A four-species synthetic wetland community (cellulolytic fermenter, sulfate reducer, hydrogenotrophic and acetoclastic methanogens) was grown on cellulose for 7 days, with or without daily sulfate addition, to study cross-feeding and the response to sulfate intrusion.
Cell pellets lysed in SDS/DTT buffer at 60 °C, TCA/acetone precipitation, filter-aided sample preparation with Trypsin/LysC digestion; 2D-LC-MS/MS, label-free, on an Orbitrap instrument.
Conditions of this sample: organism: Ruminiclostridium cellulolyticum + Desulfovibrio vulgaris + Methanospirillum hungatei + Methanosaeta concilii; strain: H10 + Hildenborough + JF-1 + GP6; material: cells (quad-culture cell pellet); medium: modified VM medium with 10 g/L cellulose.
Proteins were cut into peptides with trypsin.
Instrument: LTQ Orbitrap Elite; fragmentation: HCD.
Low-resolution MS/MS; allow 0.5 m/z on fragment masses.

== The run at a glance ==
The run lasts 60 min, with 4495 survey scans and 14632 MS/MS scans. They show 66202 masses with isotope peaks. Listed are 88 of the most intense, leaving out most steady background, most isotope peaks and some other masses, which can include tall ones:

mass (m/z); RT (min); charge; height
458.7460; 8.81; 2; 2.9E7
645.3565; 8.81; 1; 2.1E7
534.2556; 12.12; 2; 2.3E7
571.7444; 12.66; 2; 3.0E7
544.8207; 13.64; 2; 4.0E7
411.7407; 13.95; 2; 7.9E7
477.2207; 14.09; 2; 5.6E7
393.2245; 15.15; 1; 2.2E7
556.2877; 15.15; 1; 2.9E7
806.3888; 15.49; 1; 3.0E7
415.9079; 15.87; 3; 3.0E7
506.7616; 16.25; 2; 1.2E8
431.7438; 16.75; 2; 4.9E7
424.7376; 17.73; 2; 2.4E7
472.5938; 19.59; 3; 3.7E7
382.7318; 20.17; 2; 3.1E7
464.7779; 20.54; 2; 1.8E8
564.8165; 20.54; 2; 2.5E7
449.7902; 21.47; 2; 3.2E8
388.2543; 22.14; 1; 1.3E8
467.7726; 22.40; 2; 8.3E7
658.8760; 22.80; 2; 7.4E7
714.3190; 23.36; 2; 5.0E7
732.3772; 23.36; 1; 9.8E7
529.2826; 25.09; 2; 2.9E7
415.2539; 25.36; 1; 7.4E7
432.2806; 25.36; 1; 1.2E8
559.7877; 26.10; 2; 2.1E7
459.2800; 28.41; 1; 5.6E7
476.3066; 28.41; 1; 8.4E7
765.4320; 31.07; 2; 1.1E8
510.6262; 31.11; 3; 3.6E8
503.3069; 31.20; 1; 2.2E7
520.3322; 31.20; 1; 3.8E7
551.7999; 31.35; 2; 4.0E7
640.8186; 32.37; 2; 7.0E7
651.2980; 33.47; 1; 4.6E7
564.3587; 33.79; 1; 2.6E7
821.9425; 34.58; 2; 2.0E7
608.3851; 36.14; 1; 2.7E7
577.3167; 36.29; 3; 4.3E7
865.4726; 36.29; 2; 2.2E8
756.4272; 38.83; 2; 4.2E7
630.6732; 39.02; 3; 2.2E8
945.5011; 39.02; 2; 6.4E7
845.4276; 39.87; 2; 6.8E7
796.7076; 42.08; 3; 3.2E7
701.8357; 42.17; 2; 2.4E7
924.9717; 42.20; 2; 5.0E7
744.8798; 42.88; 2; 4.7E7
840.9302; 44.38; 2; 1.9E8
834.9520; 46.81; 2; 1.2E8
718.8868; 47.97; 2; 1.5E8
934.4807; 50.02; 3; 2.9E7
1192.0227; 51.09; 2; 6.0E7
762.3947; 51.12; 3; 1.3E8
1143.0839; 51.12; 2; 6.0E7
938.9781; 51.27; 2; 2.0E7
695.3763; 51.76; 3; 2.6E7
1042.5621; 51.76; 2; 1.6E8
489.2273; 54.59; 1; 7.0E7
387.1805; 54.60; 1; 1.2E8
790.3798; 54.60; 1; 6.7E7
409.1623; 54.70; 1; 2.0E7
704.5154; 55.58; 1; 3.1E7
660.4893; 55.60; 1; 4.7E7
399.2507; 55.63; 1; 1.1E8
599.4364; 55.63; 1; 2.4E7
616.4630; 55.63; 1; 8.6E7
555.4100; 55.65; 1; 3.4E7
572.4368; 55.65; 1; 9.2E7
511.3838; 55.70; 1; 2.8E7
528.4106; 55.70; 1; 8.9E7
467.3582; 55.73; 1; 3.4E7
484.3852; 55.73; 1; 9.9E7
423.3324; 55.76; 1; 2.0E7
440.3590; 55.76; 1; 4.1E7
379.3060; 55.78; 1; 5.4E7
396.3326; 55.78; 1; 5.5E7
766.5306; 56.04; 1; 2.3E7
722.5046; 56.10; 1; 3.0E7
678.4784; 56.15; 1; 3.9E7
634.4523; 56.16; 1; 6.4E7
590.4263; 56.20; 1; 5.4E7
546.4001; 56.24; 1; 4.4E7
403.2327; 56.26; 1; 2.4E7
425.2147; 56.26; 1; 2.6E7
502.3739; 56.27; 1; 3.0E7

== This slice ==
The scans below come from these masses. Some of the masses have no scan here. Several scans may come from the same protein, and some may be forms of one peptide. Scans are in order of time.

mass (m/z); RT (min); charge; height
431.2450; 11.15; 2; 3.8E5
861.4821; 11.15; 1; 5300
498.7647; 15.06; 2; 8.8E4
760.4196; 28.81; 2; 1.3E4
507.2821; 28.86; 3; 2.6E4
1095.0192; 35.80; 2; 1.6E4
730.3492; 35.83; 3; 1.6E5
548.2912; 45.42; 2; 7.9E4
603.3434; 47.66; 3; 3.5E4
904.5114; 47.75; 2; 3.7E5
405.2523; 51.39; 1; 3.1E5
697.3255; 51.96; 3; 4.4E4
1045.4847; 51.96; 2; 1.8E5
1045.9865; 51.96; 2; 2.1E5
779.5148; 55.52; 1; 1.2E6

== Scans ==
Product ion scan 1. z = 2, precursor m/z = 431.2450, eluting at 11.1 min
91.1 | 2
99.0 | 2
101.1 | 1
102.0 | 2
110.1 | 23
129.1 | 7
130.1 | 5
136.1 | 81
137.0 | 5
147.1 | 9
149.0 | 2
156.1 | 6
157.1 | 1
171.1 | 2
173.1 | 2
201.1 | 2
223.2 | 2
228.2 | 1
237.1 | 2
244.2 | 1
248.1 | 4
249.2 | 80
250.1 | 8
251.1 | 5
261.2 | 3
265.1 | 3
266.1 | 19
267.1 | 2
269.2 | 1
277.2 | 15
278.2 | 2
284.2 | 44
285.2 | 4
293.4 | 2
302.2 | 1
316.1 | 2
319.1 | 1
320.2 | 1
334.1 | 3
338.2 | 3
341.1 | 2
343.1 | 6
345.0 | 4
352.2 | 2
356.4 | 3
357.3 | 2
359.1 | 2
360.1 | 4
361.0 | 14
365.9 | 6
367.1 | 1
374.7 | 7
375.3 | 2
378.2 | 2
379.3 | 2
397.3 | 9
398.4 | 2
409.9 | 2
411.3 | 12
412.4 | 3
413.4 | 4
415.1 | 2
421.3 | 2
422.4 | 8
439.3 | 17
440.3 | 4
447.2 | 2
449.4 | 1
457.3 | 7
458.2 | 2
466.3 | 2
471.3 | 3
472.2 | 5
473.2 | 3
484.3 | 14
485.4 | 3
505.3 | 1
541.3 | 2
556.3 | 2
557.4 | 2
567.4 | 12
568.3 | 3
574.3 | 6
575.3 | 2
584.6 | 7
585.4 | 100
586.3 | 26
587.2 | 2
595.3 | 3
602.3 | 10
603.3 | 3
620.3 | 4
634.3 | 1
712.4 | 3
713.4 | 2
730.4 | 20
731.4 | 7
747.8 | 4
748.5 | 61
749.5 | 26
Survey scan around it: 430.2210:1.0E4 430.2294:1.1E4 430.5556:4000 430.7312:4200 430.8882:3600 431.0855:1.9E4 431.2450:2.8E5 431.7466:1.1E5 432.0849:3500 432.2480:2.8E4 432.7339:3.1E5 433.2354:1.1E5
Possible peptides: {"IYTSLHK": "95%"}
From: cellulase (Ccel_0428, B8I5Z4)
Peak annotations: 110.1 is immonium H, 129.1 is y1-H2O, 136.1 is immonium Y, 147.1 is y1, 249.2 is a2, 266.1 is y2-H2O, 277.2 is b2, 284.2 is y2, 378.2 is b3, 397.3 is y3, 398.4 is y3 13C, 422.4 is p-H2O^2, 466.3 is y4-H2O, 484.3 is y4, 485.4 is y4 13C, 567.4 is y5-H2O, 585.4 is y5, 586.3 is y5 13C, 730.4 is y6-H2O, 748.5 is y6, 749.5 is y6 13C

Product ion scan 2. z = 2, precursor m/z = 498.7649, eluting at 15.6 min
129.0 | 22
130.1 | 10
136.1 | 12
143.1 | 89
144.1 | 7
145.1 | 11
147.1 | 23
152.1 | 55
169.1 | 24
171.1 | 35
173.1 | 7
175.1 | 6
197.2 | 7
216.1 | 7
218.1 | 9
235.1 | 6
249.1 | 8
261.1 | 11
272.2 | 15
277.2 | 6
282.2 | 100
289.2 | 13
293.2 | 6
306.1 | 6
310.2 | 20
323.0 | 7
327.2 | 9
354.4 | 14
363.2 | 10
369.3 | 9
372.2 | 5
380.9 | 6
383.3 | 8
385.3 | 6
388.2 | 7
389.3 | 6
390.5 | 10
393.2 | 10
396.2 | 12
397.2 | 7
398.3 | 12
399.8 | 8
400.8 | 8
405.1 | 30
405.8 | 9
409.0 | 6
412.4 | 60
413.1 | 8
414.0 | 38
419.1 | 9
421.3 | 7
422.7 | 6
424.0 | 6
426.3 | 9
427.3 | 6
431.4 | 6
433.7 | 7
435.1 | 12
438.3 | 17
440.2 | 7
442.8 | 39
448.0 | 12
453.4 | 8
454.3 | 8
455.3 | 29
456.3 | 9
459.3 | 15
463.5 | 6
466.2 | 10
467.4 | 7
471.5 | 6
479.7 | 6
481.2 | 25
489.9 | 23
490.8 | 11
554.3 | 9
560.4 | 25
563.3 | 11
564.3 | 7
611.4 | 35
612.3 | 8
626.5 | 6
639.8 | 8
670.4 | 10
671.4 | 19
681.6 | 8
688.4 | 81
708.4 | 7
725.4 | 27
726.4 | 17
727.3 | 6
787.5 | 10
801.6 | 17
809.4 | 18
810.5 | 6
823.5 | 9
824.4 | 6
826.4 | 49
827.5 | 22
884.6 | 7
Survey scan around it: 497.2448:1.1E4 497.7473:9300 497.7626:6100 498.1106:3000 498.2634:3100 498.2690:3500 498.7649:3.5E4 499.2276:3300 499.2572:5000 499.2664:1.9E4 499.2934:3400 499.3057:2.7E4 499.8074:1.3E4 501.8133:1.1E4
Possible peptides: {"GITNGVGHNK": "99%"}
From: cellulase (Ccel_0428, B8I5Z4)
Peak annotations: 143.1 is a2, 147.1 is y1, 171.1 is b2, 261.1 is y2, 272.2 is b3, 363.2 is y7^2, 398.3 is y3, 414.0 is y8^2, 455.3 is y4, 456.3 is y4 13C, 489.9 is p-H2O^2, 554.3 is y5, 611.4 is y6, 612.3 is y6 13C, 725.4 is y7, 809.4 is y8-NH3, 810.5 is y8-NH3 13C, 826.4 is y8, 827.5 is y8 13C

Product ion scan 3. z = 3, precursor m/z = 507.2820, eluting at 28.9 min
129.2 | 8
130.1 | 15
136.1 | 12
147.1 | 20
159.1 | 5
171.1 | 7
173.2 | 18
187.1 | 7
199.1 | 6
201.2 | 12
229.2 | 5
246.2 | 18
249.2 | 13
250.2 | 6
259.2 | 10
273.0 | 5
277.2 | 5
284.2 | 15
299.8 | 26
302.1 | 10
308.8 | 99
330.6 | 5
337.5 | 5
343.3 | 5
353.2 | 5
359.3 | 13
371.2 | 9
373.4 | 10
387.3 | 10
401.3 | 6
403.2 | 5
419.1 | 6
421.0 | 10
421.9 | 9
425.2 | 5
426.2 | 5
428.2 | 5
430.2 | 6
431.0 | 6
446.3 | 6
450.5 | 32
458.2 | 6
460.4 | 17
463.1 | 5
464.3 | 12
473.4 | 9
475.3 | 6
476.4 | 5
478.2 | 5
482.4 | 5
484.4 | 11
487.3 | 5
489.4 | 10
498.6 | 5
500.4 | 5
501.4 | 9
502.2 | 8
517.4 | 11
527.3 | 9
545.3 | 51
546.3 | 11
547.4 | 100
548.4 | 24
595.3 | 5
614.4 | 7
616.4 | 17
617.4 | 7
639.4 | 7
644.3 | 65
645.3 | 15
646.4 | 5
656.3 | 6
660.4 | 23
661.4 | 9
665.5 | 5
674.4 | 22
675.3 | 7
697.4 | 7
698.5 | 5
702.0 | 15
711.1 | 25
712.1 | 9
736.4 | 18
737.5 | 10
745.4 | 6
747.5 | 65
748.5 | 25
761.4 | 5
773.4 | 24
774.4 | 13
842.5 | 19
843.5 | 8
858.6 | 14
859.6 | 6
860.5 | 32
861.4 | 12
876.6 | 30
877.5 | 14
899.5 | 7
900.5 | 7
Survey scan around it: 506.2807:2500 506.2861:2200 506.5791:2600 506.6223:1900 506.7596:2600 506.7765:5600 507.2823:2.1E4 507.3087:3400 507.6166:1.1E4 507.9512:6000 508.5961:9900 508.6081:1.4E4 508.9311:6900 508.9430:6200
Possible peptides: {"VSRN[+0.9840]SVESISTIVK": "98%"}
From: cellulase (Ccel_0428, B8I5Z4)
Peak annotations: 130.1 is y1-NH3, 147.1 is y1, 159.1 is a2, 187.1 is b2, 246.2 is y2, 343.3 is b3, 359.3 is y3, 387.3 is b7^2, 458.2 is b4, 460.4 is y4, 487.3 is b9^2, 501.4 is p-H2O^3, 517.4 is a5, 527.3 is b5-H2O, 545.3 is b5, 546.3 is b5 13C, 547.4 is y5, 548.4 is y5 13C, 616.4 is a6, 644.3 is b6, 645.3 is b6 13C, 660.4 is y6, 661.4 is y6 13C, 711.1 is y13^2, 747.5 is y7, 748.5 is y7 13C, 773.4 is b7, 774.4 is b7 13C, 842.5 is b8-H2O, 843.5 is b8-H2O 13C, 860.5 is b8, 861.4 is b8 13C, 876.6 is y8, 877.5 is y8 13C

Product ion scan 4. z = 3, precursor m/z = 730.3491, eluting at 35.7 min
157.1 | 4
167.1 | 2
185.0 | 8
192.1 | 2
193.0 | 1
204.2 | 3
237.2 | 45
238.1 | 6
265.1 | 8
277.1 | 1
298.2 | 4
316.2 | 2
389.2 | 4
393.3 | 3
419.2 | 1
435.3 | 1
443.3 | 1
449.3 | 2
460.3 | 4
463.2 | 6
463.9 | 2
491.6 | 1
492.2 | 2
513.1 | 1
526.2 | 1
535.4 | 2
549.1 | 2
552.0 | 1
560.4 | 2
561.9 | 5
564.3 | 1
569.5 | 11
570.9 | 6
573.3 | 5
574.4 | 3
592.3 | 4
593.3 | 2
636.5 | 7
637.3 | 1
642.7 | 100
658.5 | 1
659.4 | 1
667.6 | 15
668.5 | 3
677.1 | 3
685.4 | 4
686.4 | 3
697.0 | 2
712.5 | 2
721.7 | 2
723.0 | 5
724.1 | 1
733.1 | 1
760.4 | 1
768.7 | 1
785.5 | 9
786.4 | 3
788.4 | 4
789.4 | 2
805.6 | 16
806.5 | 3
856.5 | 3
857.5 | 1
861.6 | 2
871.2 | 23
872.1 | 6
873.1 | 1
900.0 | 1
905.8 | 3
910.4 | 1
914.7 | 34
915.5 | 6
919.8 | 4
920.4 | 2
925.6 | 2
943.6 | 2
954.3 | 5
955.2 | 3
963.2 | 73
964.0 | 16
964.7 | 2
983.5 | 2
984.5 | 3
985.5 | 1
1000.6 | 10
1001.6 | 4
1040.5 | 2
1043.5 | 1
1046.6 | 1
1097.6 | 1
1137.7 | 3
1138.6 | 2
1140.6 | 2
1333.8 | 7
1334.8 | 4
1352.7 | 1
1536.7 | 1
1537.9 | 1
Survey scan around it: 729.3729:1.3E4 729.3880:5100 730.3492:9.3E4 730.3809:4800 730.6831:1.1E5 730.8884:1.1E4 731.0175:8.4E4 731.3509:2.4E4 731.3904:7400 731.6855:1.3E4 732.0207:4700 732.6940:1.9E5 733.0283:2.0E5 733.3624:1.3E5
Possible peptides: {"TYPSMFEPVHGSAPDIAGQGK": "99%"}
From: 3-IPM-DH (Ccel_2567, B8I6Q3)
Peak annotations: 204.2 is y2, 237.2 is a2, 265.1 is b2, 389.2 is y4, 393.3 is y8^2, 460.3 is y5, 569.5 is y12^2, 573.3 is y6, 642.7 is y19^3, 667.6 is y14^2 or b12^2, 723.0 is y15-H2O^2, 785.5 is y8, 786.4 is y8 13C, 805.6 is y16^2, 871.2 is y17^2, 914.7 is y18^2, 943.6 is y10, 963.2 is y19^2, 984.5 is b19-H2O^2, 1000.6 is y11, 1001.6 is y11 13C, 1137.7 is y12, 1138.6 is y12 13C

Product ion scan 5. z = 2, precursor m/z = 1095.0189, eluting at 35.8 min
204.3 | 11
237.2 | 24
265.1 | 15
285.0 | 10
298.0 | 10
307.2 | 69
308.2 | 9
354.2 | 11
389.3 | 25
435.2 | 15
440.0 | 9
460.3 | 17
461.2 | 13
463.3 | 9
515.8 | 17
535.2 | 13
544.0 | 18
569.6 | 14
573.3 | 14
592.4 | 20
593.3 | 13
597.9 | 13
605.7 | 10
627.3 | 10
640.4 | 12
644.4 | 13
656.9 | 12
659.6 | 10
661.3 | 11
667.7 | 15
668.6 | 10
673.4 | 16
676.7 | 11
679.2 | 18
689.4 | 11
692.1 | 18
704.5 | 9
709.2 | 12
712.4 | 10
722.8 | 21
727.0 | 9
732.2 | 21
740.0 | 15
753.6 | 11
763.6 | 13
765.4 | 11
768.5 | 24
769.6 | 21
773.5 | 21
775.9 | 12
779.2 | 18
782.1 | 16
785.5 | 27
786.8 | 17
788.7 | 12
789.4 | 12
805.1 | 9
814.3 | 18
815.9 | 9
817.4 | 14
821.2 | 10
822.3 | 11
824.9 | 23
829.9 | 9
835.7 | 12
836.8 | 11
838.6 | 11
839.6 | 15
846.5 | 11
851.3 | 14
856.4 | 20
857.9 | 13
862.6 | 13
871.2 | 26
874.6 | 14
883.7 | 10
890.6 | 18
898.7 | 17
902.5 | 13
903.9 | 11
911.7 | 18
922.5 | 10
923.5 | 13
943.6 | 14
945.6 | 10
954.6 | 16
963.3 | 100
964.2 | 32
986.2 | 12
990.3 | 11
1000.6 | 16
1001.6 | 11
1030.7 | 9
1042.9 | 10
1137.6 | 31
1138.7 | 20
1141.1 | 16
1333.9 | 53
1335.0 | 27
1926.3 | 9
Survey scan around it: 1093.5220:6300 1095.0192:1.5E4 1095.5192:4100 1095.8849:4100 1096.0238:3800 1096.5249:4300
Same neutral mass as scan 4, at another charge and at about the same time. Recurring here: scan 4's y6, y8, y10, y11, y12, y12^2, y17^2 and y19^2.
Possible peptides: {"TYPSMFEPVHGSAPDIAGQGK": "99%"}
From: 3-IPM-DH (Ccel_2567, B8I6Q3)
Peak annotations: 204.3 is y2, 237.2 is a2, 265.1 is b2, 389.3 is y4, 460.3 is y5, 569.6 is y12^2, 573.3 is y6, 667.7 is y14^2 or b12^2, 732.2 is y15^2, 768.5 is y8-NH3, 785.5 is y8, 838.6 is b7-H2O or y9-H2O, 856.4 is b7 or y9, 871.2 is y17^2, 943.6 is y10, 963.3 is y19^2, 1000.6 is y11, 1001.6 is y11 13C, 1137.6 is y12, 1138.7 is y12 13C, 1333.9 is y14, 1335.0 is y14 13C

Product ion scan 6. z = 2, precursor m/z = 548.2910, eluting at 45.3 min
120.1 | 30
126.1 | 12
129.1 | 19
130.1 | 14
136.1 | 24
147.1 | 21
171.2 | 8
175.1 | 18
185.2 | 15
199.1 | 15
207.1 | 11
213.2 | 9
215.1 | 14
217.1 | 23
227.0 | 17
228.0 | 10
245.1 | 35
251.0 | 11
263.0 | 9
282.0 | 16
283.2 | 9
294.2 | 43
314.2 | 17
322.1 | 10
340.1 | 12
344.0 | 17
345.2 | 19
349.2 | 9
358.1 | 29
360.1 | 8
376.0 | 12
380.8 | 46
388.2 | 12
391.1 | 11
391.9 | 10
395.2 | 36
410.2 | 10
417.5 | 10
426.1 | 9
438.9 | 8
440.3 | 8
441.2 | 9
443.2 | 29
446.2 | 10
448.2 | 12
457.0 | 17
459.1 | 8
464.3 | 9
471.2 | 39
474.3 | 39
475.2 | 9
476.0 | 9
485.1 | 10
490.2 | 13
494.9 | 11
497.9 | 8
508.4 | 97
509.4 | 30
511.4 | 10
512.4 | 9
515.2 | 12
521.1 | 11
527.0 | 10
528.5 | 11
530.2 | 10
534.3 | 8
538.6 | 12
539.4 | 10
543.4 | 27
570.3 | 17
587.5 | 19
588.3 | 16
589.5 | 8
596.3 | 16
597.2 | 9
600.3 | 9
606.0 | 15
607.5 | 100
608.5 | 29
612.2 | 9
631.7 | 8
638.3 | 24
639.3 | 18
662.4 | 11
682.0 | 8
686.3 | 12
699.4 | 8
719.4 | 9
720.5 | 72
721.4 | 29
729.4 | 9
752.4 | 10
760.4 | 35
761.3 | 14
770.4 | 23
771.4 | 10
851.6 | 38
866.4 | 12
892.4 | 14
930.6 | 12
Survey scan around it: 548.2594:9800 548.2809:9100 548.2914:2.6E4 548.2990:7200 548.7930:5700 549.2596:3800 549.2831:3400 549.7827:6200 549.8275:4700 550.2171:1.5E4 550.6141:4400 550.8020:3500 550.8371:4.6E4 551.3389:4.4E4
Possible peptides: {"EDMLVLTFK": "99%"}
From: cellulase (Ccel_0428, B8I5Z4)
Peak annotations: 120.1 is immonium F, 147.1 is y1, 217.1 is a2, 227.0 is b2-H2O, 245.1 is b2, 294.2 is y2, 358.1 is b3-H2O, 395.2 is y3, 471.2 is b4-H2O, 508.4 is y4, 509.4 is y4 13C, 570.3 is b5-H2O, 607.5 is y5, 608.5 is y5 13C, 720.5 is y6, 721.4 is y6 13C, 851.6 is y7

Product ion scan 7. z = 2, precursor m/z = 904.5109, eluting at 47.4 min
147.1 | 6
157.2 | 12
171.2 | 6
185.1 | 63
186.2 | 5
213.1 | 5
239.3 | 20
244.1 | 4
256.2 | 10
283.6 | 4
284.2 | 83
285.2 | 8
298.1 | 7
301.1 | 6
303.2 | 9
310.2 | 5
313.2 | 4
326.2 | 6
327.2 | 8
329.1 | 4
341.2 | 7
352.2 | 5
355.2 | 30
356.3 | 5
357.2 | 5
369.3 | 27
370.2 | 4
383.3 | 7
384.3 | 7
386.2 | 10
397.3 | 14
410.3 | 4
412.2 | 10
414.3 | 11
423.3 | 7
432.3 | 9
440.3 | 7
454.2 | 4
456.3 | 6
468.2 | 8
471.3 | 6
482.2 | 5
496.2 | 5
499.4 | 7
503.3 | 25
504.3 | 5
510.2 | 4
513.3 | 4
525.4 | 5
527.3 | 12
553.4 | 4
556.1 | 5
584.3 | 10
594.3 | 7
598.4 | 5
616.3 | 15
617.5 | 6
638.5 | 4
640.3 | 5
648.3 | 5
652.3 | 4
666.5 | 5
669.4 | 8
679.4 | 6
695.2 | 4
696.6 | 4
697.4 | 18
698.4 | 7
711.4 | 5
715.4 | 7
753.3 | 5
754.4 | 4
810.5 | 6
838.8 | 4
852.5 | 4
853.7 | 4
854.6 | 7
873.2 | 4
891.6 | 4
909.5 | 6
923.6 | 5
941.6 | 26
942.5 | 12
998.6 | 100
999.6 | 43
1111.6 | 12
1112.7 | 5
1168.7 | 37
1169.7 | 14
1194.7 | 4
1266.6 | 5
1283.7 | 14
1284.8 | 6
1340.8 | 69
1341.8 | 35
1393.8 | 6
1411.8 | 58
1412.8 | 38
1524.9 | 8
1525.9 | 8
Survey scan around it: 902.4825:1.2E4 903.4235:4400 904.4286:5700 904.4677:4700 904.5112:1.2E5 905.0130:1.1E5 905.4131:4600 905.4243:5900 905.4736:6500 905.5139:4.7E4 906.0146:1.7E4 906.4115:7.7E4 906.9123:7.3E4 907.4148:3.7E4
Possible peptides: {"IAVIAGDGIGPEVIAEGVK": "99%"}
From: 3-IPM-DH (Ccel_2567, B8I6Q3)
Peak annotations: 147.1 is y1, 157.2 is a2, 185.1 is b2, 256.2 is a3, 284.2 is b3, 303.2 is y3, 369.3 is a4, 397.3 is b4, 414.3 is y4-H2O, 432.3 is y4, 440.3 is a5, 468.2 is b5, 471.3 is y9^2, 503.3 is y5, 504.3 is y5 13C, 525.4 is b6, 598.4 is y6-H2O, 616.3 is y6, 617.5 is y6 13C, 640.3 is b7, 669.4 is a8, 679.4 is b8-H2O, 697.4 is b8, 715.4 is y7, 810.5 is b9, 923.6 is y9-H2O, 941.6 is y9, 942.5 is y9 13C, 998.6 is y10, 999.6 is y10 13C, 1111.6 is y11, 1112.7 is y11 13C, 1168.7 is y12, 1169.7 is y12 13C, 1283.7 is y13, 1284.8 is y13 13C, 1340.8 is y14, 1341.8 is y14 13C, 1393.8 is y15-H2O, 1411.8 is y15, 1412.8 is y15 13C, 1524.9 is y16, 1525.9 is y16 13C

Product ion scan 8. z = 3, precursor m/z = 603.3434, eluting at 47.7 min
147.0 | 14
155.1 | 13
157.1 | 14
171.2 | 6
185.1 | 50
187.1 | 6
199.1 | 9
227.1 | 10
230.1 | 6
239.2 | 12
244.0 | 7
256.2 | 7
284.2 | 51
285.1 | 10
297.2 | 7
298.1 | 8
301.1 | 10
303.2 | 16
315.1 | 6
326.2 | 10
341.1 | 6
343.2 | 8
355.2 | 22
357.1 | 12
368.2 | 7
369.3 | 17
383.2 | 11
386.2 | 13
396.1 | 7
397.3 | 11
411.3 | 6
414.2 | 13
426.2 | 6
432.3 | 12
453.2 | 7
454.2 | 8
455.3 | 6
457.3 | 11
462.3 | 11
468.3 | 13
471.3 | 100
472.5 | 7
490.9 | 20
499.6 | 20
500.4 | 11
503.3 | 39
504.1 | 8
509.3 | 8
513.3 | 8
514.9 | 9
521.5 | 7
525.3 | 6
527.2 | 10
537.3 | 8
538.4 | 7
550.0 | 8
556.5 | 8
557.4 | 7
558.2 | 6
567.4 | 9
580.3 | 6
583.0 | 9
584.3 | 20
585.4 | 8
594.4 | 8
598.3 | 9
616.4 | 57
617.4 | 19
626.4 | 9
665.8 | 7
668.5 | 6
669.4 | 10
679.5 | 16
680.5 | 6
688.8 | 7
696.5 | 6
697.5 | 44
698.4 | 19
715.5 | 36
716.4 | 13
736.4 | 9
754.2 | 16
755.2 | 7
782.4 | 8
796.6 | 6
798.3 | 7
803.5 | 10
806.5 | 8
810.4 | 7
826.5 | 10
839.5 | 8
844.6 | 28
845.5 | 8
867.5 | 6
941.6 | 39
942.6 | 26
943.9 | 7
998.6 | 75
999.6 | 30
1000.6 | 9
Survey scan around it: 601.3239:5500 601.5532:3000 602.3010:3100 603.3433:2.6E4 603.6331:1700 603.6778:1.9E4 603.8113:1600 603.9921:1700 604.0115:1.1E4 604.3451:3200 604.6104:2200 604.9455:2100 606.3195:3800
The same neutral mass as scan 7, at another charge and at about the same time. Shared peaks include scan 7's y3, y4, y5, y6, y7, y9, y9^2 and y10.
Possible peptides: {"IAVIAGDGIGPEVIAEGVK": "99%"}
From: 3-IPM-DH (Ccel_2567, B8I6Q3)
Peak annotations: 147.0 is y1, 157.1 is a2, 185.1 is b2, 256.2 is a3, 284.2 is b3, 303.2 is y3, 369.3 is a4, 397.3 is b4, 414.2 is y4-H2O, 432.3 is y4, 468.3 is b5, 471.3 is y9^2, 503.3 is y5, 504.1 is y5 13C, 525.3 is b6, 556.5 is y11^2, 616.4 is y6, 617.4 is y6 13C, 669.4 is a8, 697.5 is b8, 698.4 is b8 13C, 715.5 is y7, 716.4 is y7 13C, 810.4 is b9, 826.5 is y8-H2O, 844.6 is y8, 845.5 is y8 13C, 867.5 is b10, 941.6 is y9, 942.6 is y9 13C, 998.6 is y10, 999.6 is y10 13C

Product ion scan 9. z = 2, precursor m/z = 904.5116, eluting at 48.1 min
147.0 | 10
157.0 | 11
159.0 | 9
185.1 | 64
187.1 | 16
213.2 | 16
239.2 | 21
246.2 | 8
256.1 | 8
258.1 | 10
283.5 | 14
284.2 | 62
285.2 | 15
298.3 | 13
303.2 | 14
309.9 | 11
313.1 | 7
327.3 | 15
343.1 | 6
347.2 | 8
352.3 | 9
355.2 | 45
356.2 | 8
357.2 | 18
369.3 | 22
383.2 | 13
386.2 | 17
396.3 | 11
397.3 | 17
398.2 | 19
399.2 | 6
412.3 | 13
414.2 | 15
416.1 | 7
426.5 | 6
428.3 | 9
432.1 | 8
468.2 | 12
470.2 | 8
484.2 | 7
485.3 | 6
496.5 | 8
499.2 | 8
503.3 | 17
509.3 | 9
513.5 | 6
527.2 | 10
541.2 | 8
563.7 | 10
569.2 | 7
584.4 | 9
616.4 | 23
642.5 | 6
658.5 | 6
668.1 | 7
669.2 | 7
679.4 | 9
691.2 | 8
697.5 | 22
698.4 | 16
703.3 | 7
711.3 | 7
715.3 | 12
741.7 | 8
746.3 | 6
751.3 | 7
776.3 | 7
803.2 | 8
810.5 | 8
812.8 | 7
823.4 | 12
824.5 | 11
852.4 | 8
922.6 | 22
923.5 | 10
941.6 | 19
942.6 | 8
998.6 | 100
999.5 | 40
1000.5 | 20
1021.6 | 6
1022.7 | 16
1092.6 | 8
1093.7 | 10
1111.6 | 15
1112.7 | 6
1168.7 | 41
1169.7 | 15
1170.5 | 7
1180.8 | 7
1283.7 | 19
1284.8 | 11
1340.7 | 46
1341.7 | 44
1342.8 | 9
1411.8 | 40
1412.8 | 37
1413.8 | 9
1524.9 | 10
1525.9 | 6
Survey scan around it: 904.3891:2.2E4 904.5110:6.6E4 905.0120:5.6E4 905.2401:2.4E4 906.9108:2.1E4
The same neutral mass as scan 8, in a different charge state and at about the same time. The peaks in common include scan 8's b9, y1, y3, y4, y5, y6, y9 and y10.
Possible peptides: {"IAVIAGDGIGPEVIAEGVK": "99%"}
From: 3-IPM-DH (Ccel_2567, B8I6Q3)
Peak annotations: 147.0 is y1, 185.1 is b2, 246.2 is y2, 256.1 is a3, 284.2 is b3, 303.2 is y3, 369.3 is a4, 397.3 is b4, 432.1 is y4, 468.2 is b5, 503.3 is y5, 616.4 is y6, 642.5 is y13^2, 679.4 is b8-H2O, 697.5 is b8 or y7-H2O, 810.5 is b9, 941.6 is y9, 942.6 is y9 13C, 998.6 is y10, 999.5 is y10 13C, 1093.7 is b12 or y11-H2O, 1111.6 is y11, 1112.7 is y11 13C, 1168.7 is y12, 1169.7 is y12 13C, 1283.7 is y13, 1284.8 is y13 13C, 1340.7 is y14, 1341.7 is y14 13C, 1411.8 is y15, 1412.8 is y15 13C, 1524.9 is y16, 1525.9 is y16 13C

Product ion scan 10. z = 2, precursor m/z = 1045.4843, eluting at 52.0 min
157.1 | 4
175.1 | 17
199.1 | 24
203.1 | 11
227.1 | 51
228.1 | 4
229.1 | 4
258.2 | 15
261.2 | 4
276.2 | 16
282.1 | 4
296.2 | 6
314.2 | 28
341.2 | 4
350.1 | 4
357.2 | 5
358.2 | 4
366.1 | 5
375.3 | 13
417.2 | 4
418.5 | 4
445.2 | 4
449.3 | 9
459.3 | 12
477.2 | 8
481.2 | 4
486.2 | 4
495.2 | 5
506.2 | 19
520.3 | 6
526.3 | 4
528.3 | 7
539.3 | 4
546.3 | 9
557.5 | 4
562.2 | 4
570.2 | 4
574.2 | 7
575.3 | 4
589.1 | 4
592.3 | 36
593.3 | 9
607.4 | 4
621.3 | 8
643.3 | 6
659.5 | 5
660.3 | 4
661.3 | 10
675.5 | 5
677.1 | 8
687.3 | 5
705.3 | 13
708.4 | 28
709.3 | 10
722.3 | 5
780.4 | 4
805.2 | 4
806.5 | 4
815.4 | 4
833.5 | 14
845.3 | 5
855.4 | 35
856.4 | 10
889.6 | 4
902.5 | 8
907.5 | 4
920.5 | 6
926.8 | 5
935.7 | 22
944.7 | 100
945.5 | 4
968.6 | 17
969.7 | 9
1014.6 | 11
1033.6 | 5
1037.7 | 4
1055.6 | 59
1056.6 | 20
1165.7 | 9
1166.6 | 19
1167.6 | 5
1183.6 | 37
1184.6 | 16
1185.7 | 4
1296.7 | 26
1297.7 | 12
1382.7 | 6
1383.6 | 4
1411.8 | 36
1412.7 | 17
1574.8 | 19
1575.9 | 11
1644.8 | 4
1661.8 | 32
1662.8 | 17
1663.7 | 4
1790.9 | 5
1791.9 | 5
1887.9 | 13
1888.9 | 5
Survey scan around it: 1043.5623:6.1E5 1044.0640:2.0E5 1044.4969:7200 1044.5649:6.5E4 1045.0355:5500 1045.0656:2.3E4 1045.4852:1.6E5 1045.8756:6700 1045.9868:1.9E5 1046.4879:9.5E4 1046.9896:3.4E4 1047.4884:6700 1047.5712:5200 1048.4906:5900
Possible peptides: {"TTPESYDLQSLFSDMVEK": "99%"}
From: UDP-N-acetylmuramoyl-L-alanyl-D-glutamate--2,6-diaminopimelate ligase (murE, B8I6G9)
Peak annotations: 175.1 is a2, 203.1 is b2, 258.2 is y2-H2O, 276.2 is y2, 282.1 is b3-H2O, 357.2 is y3-H2O, 375.3 is y3, 506.2 is y4, 528.3 is y9^2, 592.3 is y10^2, 621.3 is y5, 661.3 is b6-H2O, 708.4 is y6, 709.3 is y6 13C, 855.4 is y7, 856.4 is y7 13C, 907.5 is b8, 935.7 is y16-H2O^2, 944.7 is y16^2, 968.6 is y8, 969.7 is y8 13C, 1055.6 is y9, 1056.6 is y9 13C, 1165.7 is y10-H2O, 1166.6 is y10-NH3, 1167.6 is y10-NH3 13C, 1183.6 is y10, 1184.6 is y10 13C, 1296.7 is y11, 1297.7 is y11 13C, 1382.7 is b12, 1383.6 is b12 13C, 1411.8 is y12, 1412.7 is y12 13C, 1574.8 is y13, 1575.9 is y13 13C, 1644.8 is y14-NH3, 1661.8 is y14, 1662.8 is y14 13C, 1790.9 is y15, 1791.9 is y15 13C, 1887.9 is y16, 1888.9 is y16 13C

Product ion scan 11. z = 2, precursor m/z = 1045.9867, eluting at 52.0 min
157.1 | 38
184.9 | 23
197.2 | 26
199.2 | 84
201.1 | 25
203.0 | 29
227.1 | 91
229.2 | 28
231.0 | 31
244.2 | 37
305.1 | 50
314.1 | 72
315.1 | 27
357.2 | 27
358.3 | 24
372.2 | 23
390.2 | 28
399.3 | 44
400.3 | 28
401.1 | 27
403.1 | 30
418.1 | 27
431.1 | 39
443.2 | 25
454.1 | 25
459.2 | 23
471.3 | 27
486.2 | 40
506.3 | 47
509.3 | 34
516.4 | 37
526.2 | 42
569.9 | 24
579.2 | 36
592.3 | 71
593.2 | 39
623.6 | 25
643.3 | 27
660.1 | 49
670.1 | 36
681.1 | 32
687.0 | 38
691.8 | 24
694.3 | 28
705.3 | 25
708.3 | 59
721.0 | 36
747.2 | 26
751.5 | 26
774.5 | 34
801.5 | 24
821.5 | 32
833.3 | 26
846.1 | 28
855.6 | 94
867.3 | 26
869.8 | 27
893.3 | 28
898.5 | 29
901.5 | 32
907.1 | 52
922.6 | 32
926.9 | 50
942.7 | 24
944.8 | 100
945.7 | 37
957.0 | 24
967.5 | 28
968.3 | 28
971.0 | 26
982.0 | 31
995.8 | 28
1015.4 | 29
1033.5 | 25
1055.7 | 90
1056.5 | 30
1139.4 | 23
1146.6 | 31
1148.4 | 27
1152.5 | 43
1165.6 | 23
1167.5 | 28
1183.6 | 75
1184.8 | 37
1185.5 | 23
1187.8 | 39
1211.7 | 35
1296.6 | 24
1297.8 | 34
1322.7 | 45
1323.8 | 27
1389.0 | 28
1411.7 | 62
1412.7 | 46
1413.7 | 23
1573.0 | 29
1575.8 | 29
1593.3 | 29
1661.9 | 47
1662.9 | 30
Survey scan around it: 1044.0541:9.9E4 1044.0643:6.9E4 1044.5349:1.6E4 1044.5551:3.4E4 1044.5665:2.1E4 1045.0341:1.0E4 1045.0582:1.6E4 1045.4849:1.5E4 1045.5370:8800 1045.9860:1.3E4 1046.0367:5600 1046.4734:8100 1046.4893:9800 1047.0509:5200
Possible peptides: {"TTPESYDLQSLFSDMVEK selected as M+1": "99%"}
From: UDP-N-acetylmuramoyl-L-alanyl-D-glutamate--2,6-diaminopimelate ligase (murE, B8I6G9)
Peak annotations: 203.0 is b2, 357.2 is y3-H2O, 506.3 is y4, 516.4 is b5, 592.3 is y10^2, 708.3 is y6, 855.6 is y7, 944.8 is y16^2, 968.3 is y8, 1055.7 is y9, 1165.6 is y10-H2O, 1183.6 is y10, 1184.8 is y10 13C, 1296.6 is y11, 1411.7 is y12, 1412.7 is y12 13C, 1661.9 is y14, 1662.9 is y14 13C

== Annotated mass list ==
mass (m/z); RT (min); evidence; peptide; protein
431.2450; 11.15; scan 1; IYTSLHK; cellulase (B8I5Z4)
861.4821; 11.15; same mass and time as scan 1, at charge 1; IYTSLHK; cellulase (B8I5Z4)
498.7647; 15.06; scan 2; GITNGVGHNK; cellulase (B8I5Z4)
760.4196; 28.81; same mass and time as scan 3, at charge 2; VSRN[+0.9840]SVESISTIVK; cellulase (B8I5Z4)
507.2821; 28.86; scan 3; VSRN[+0.9840]SVESISTIVK; cellulase (B8I5Z4)
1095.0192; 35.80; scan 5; TYPSMFEPVHGSAPDIAGQGK; 3-IPM-DH (B8I6Q3)
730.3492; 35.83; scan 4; TYPSMFEPVHGSAPDIAGQGK; 3-IPM-DH (B8I6Q3)
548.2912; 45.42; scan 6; EDMLVLTFK; cellulase (B8I5Z4)
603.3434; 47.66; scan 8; IAVIAGDGIGPEVIAEGVK; 3-IPM-DH (B8I6Q3)
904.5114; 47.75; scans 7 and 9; IAVIAGDGIGPEVIAEGVK; 3-IPM-DH (B8I6Q3)
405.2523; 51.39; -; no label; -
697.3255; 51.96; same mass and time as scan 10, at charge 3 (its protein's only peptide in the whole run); TTPESYDLQSLFSDMVEK; murE (rests on one peptide)
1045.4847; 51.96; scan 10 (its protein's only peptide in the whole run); TTPESYDLQSLFSDMVEK; murE (rests on one peptide)
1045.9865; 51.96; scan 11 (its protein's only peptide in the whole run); TTPESYDLQSLFSDMVEK selected as M+1; murE (rests on one peptide)
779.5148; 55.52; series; probably an ethoxylated polymer, one of a series with steps of C2H4O; -

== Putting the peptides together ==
- Scans 1, 2, 3 and 6: 4 peptides of cellulase (Ccel_0428, B8I5Z4). These scans cover residues 829-838, 848-856, 882-895 and 924-930 of its 930 residues.
- Scans 4, 5, 7, 8 and 9: 2 peptides of 3-IPM-DH (Ccel_2567, B8I6Q3). These scans cover residues 6-24 and 271-291 of its 356 residues.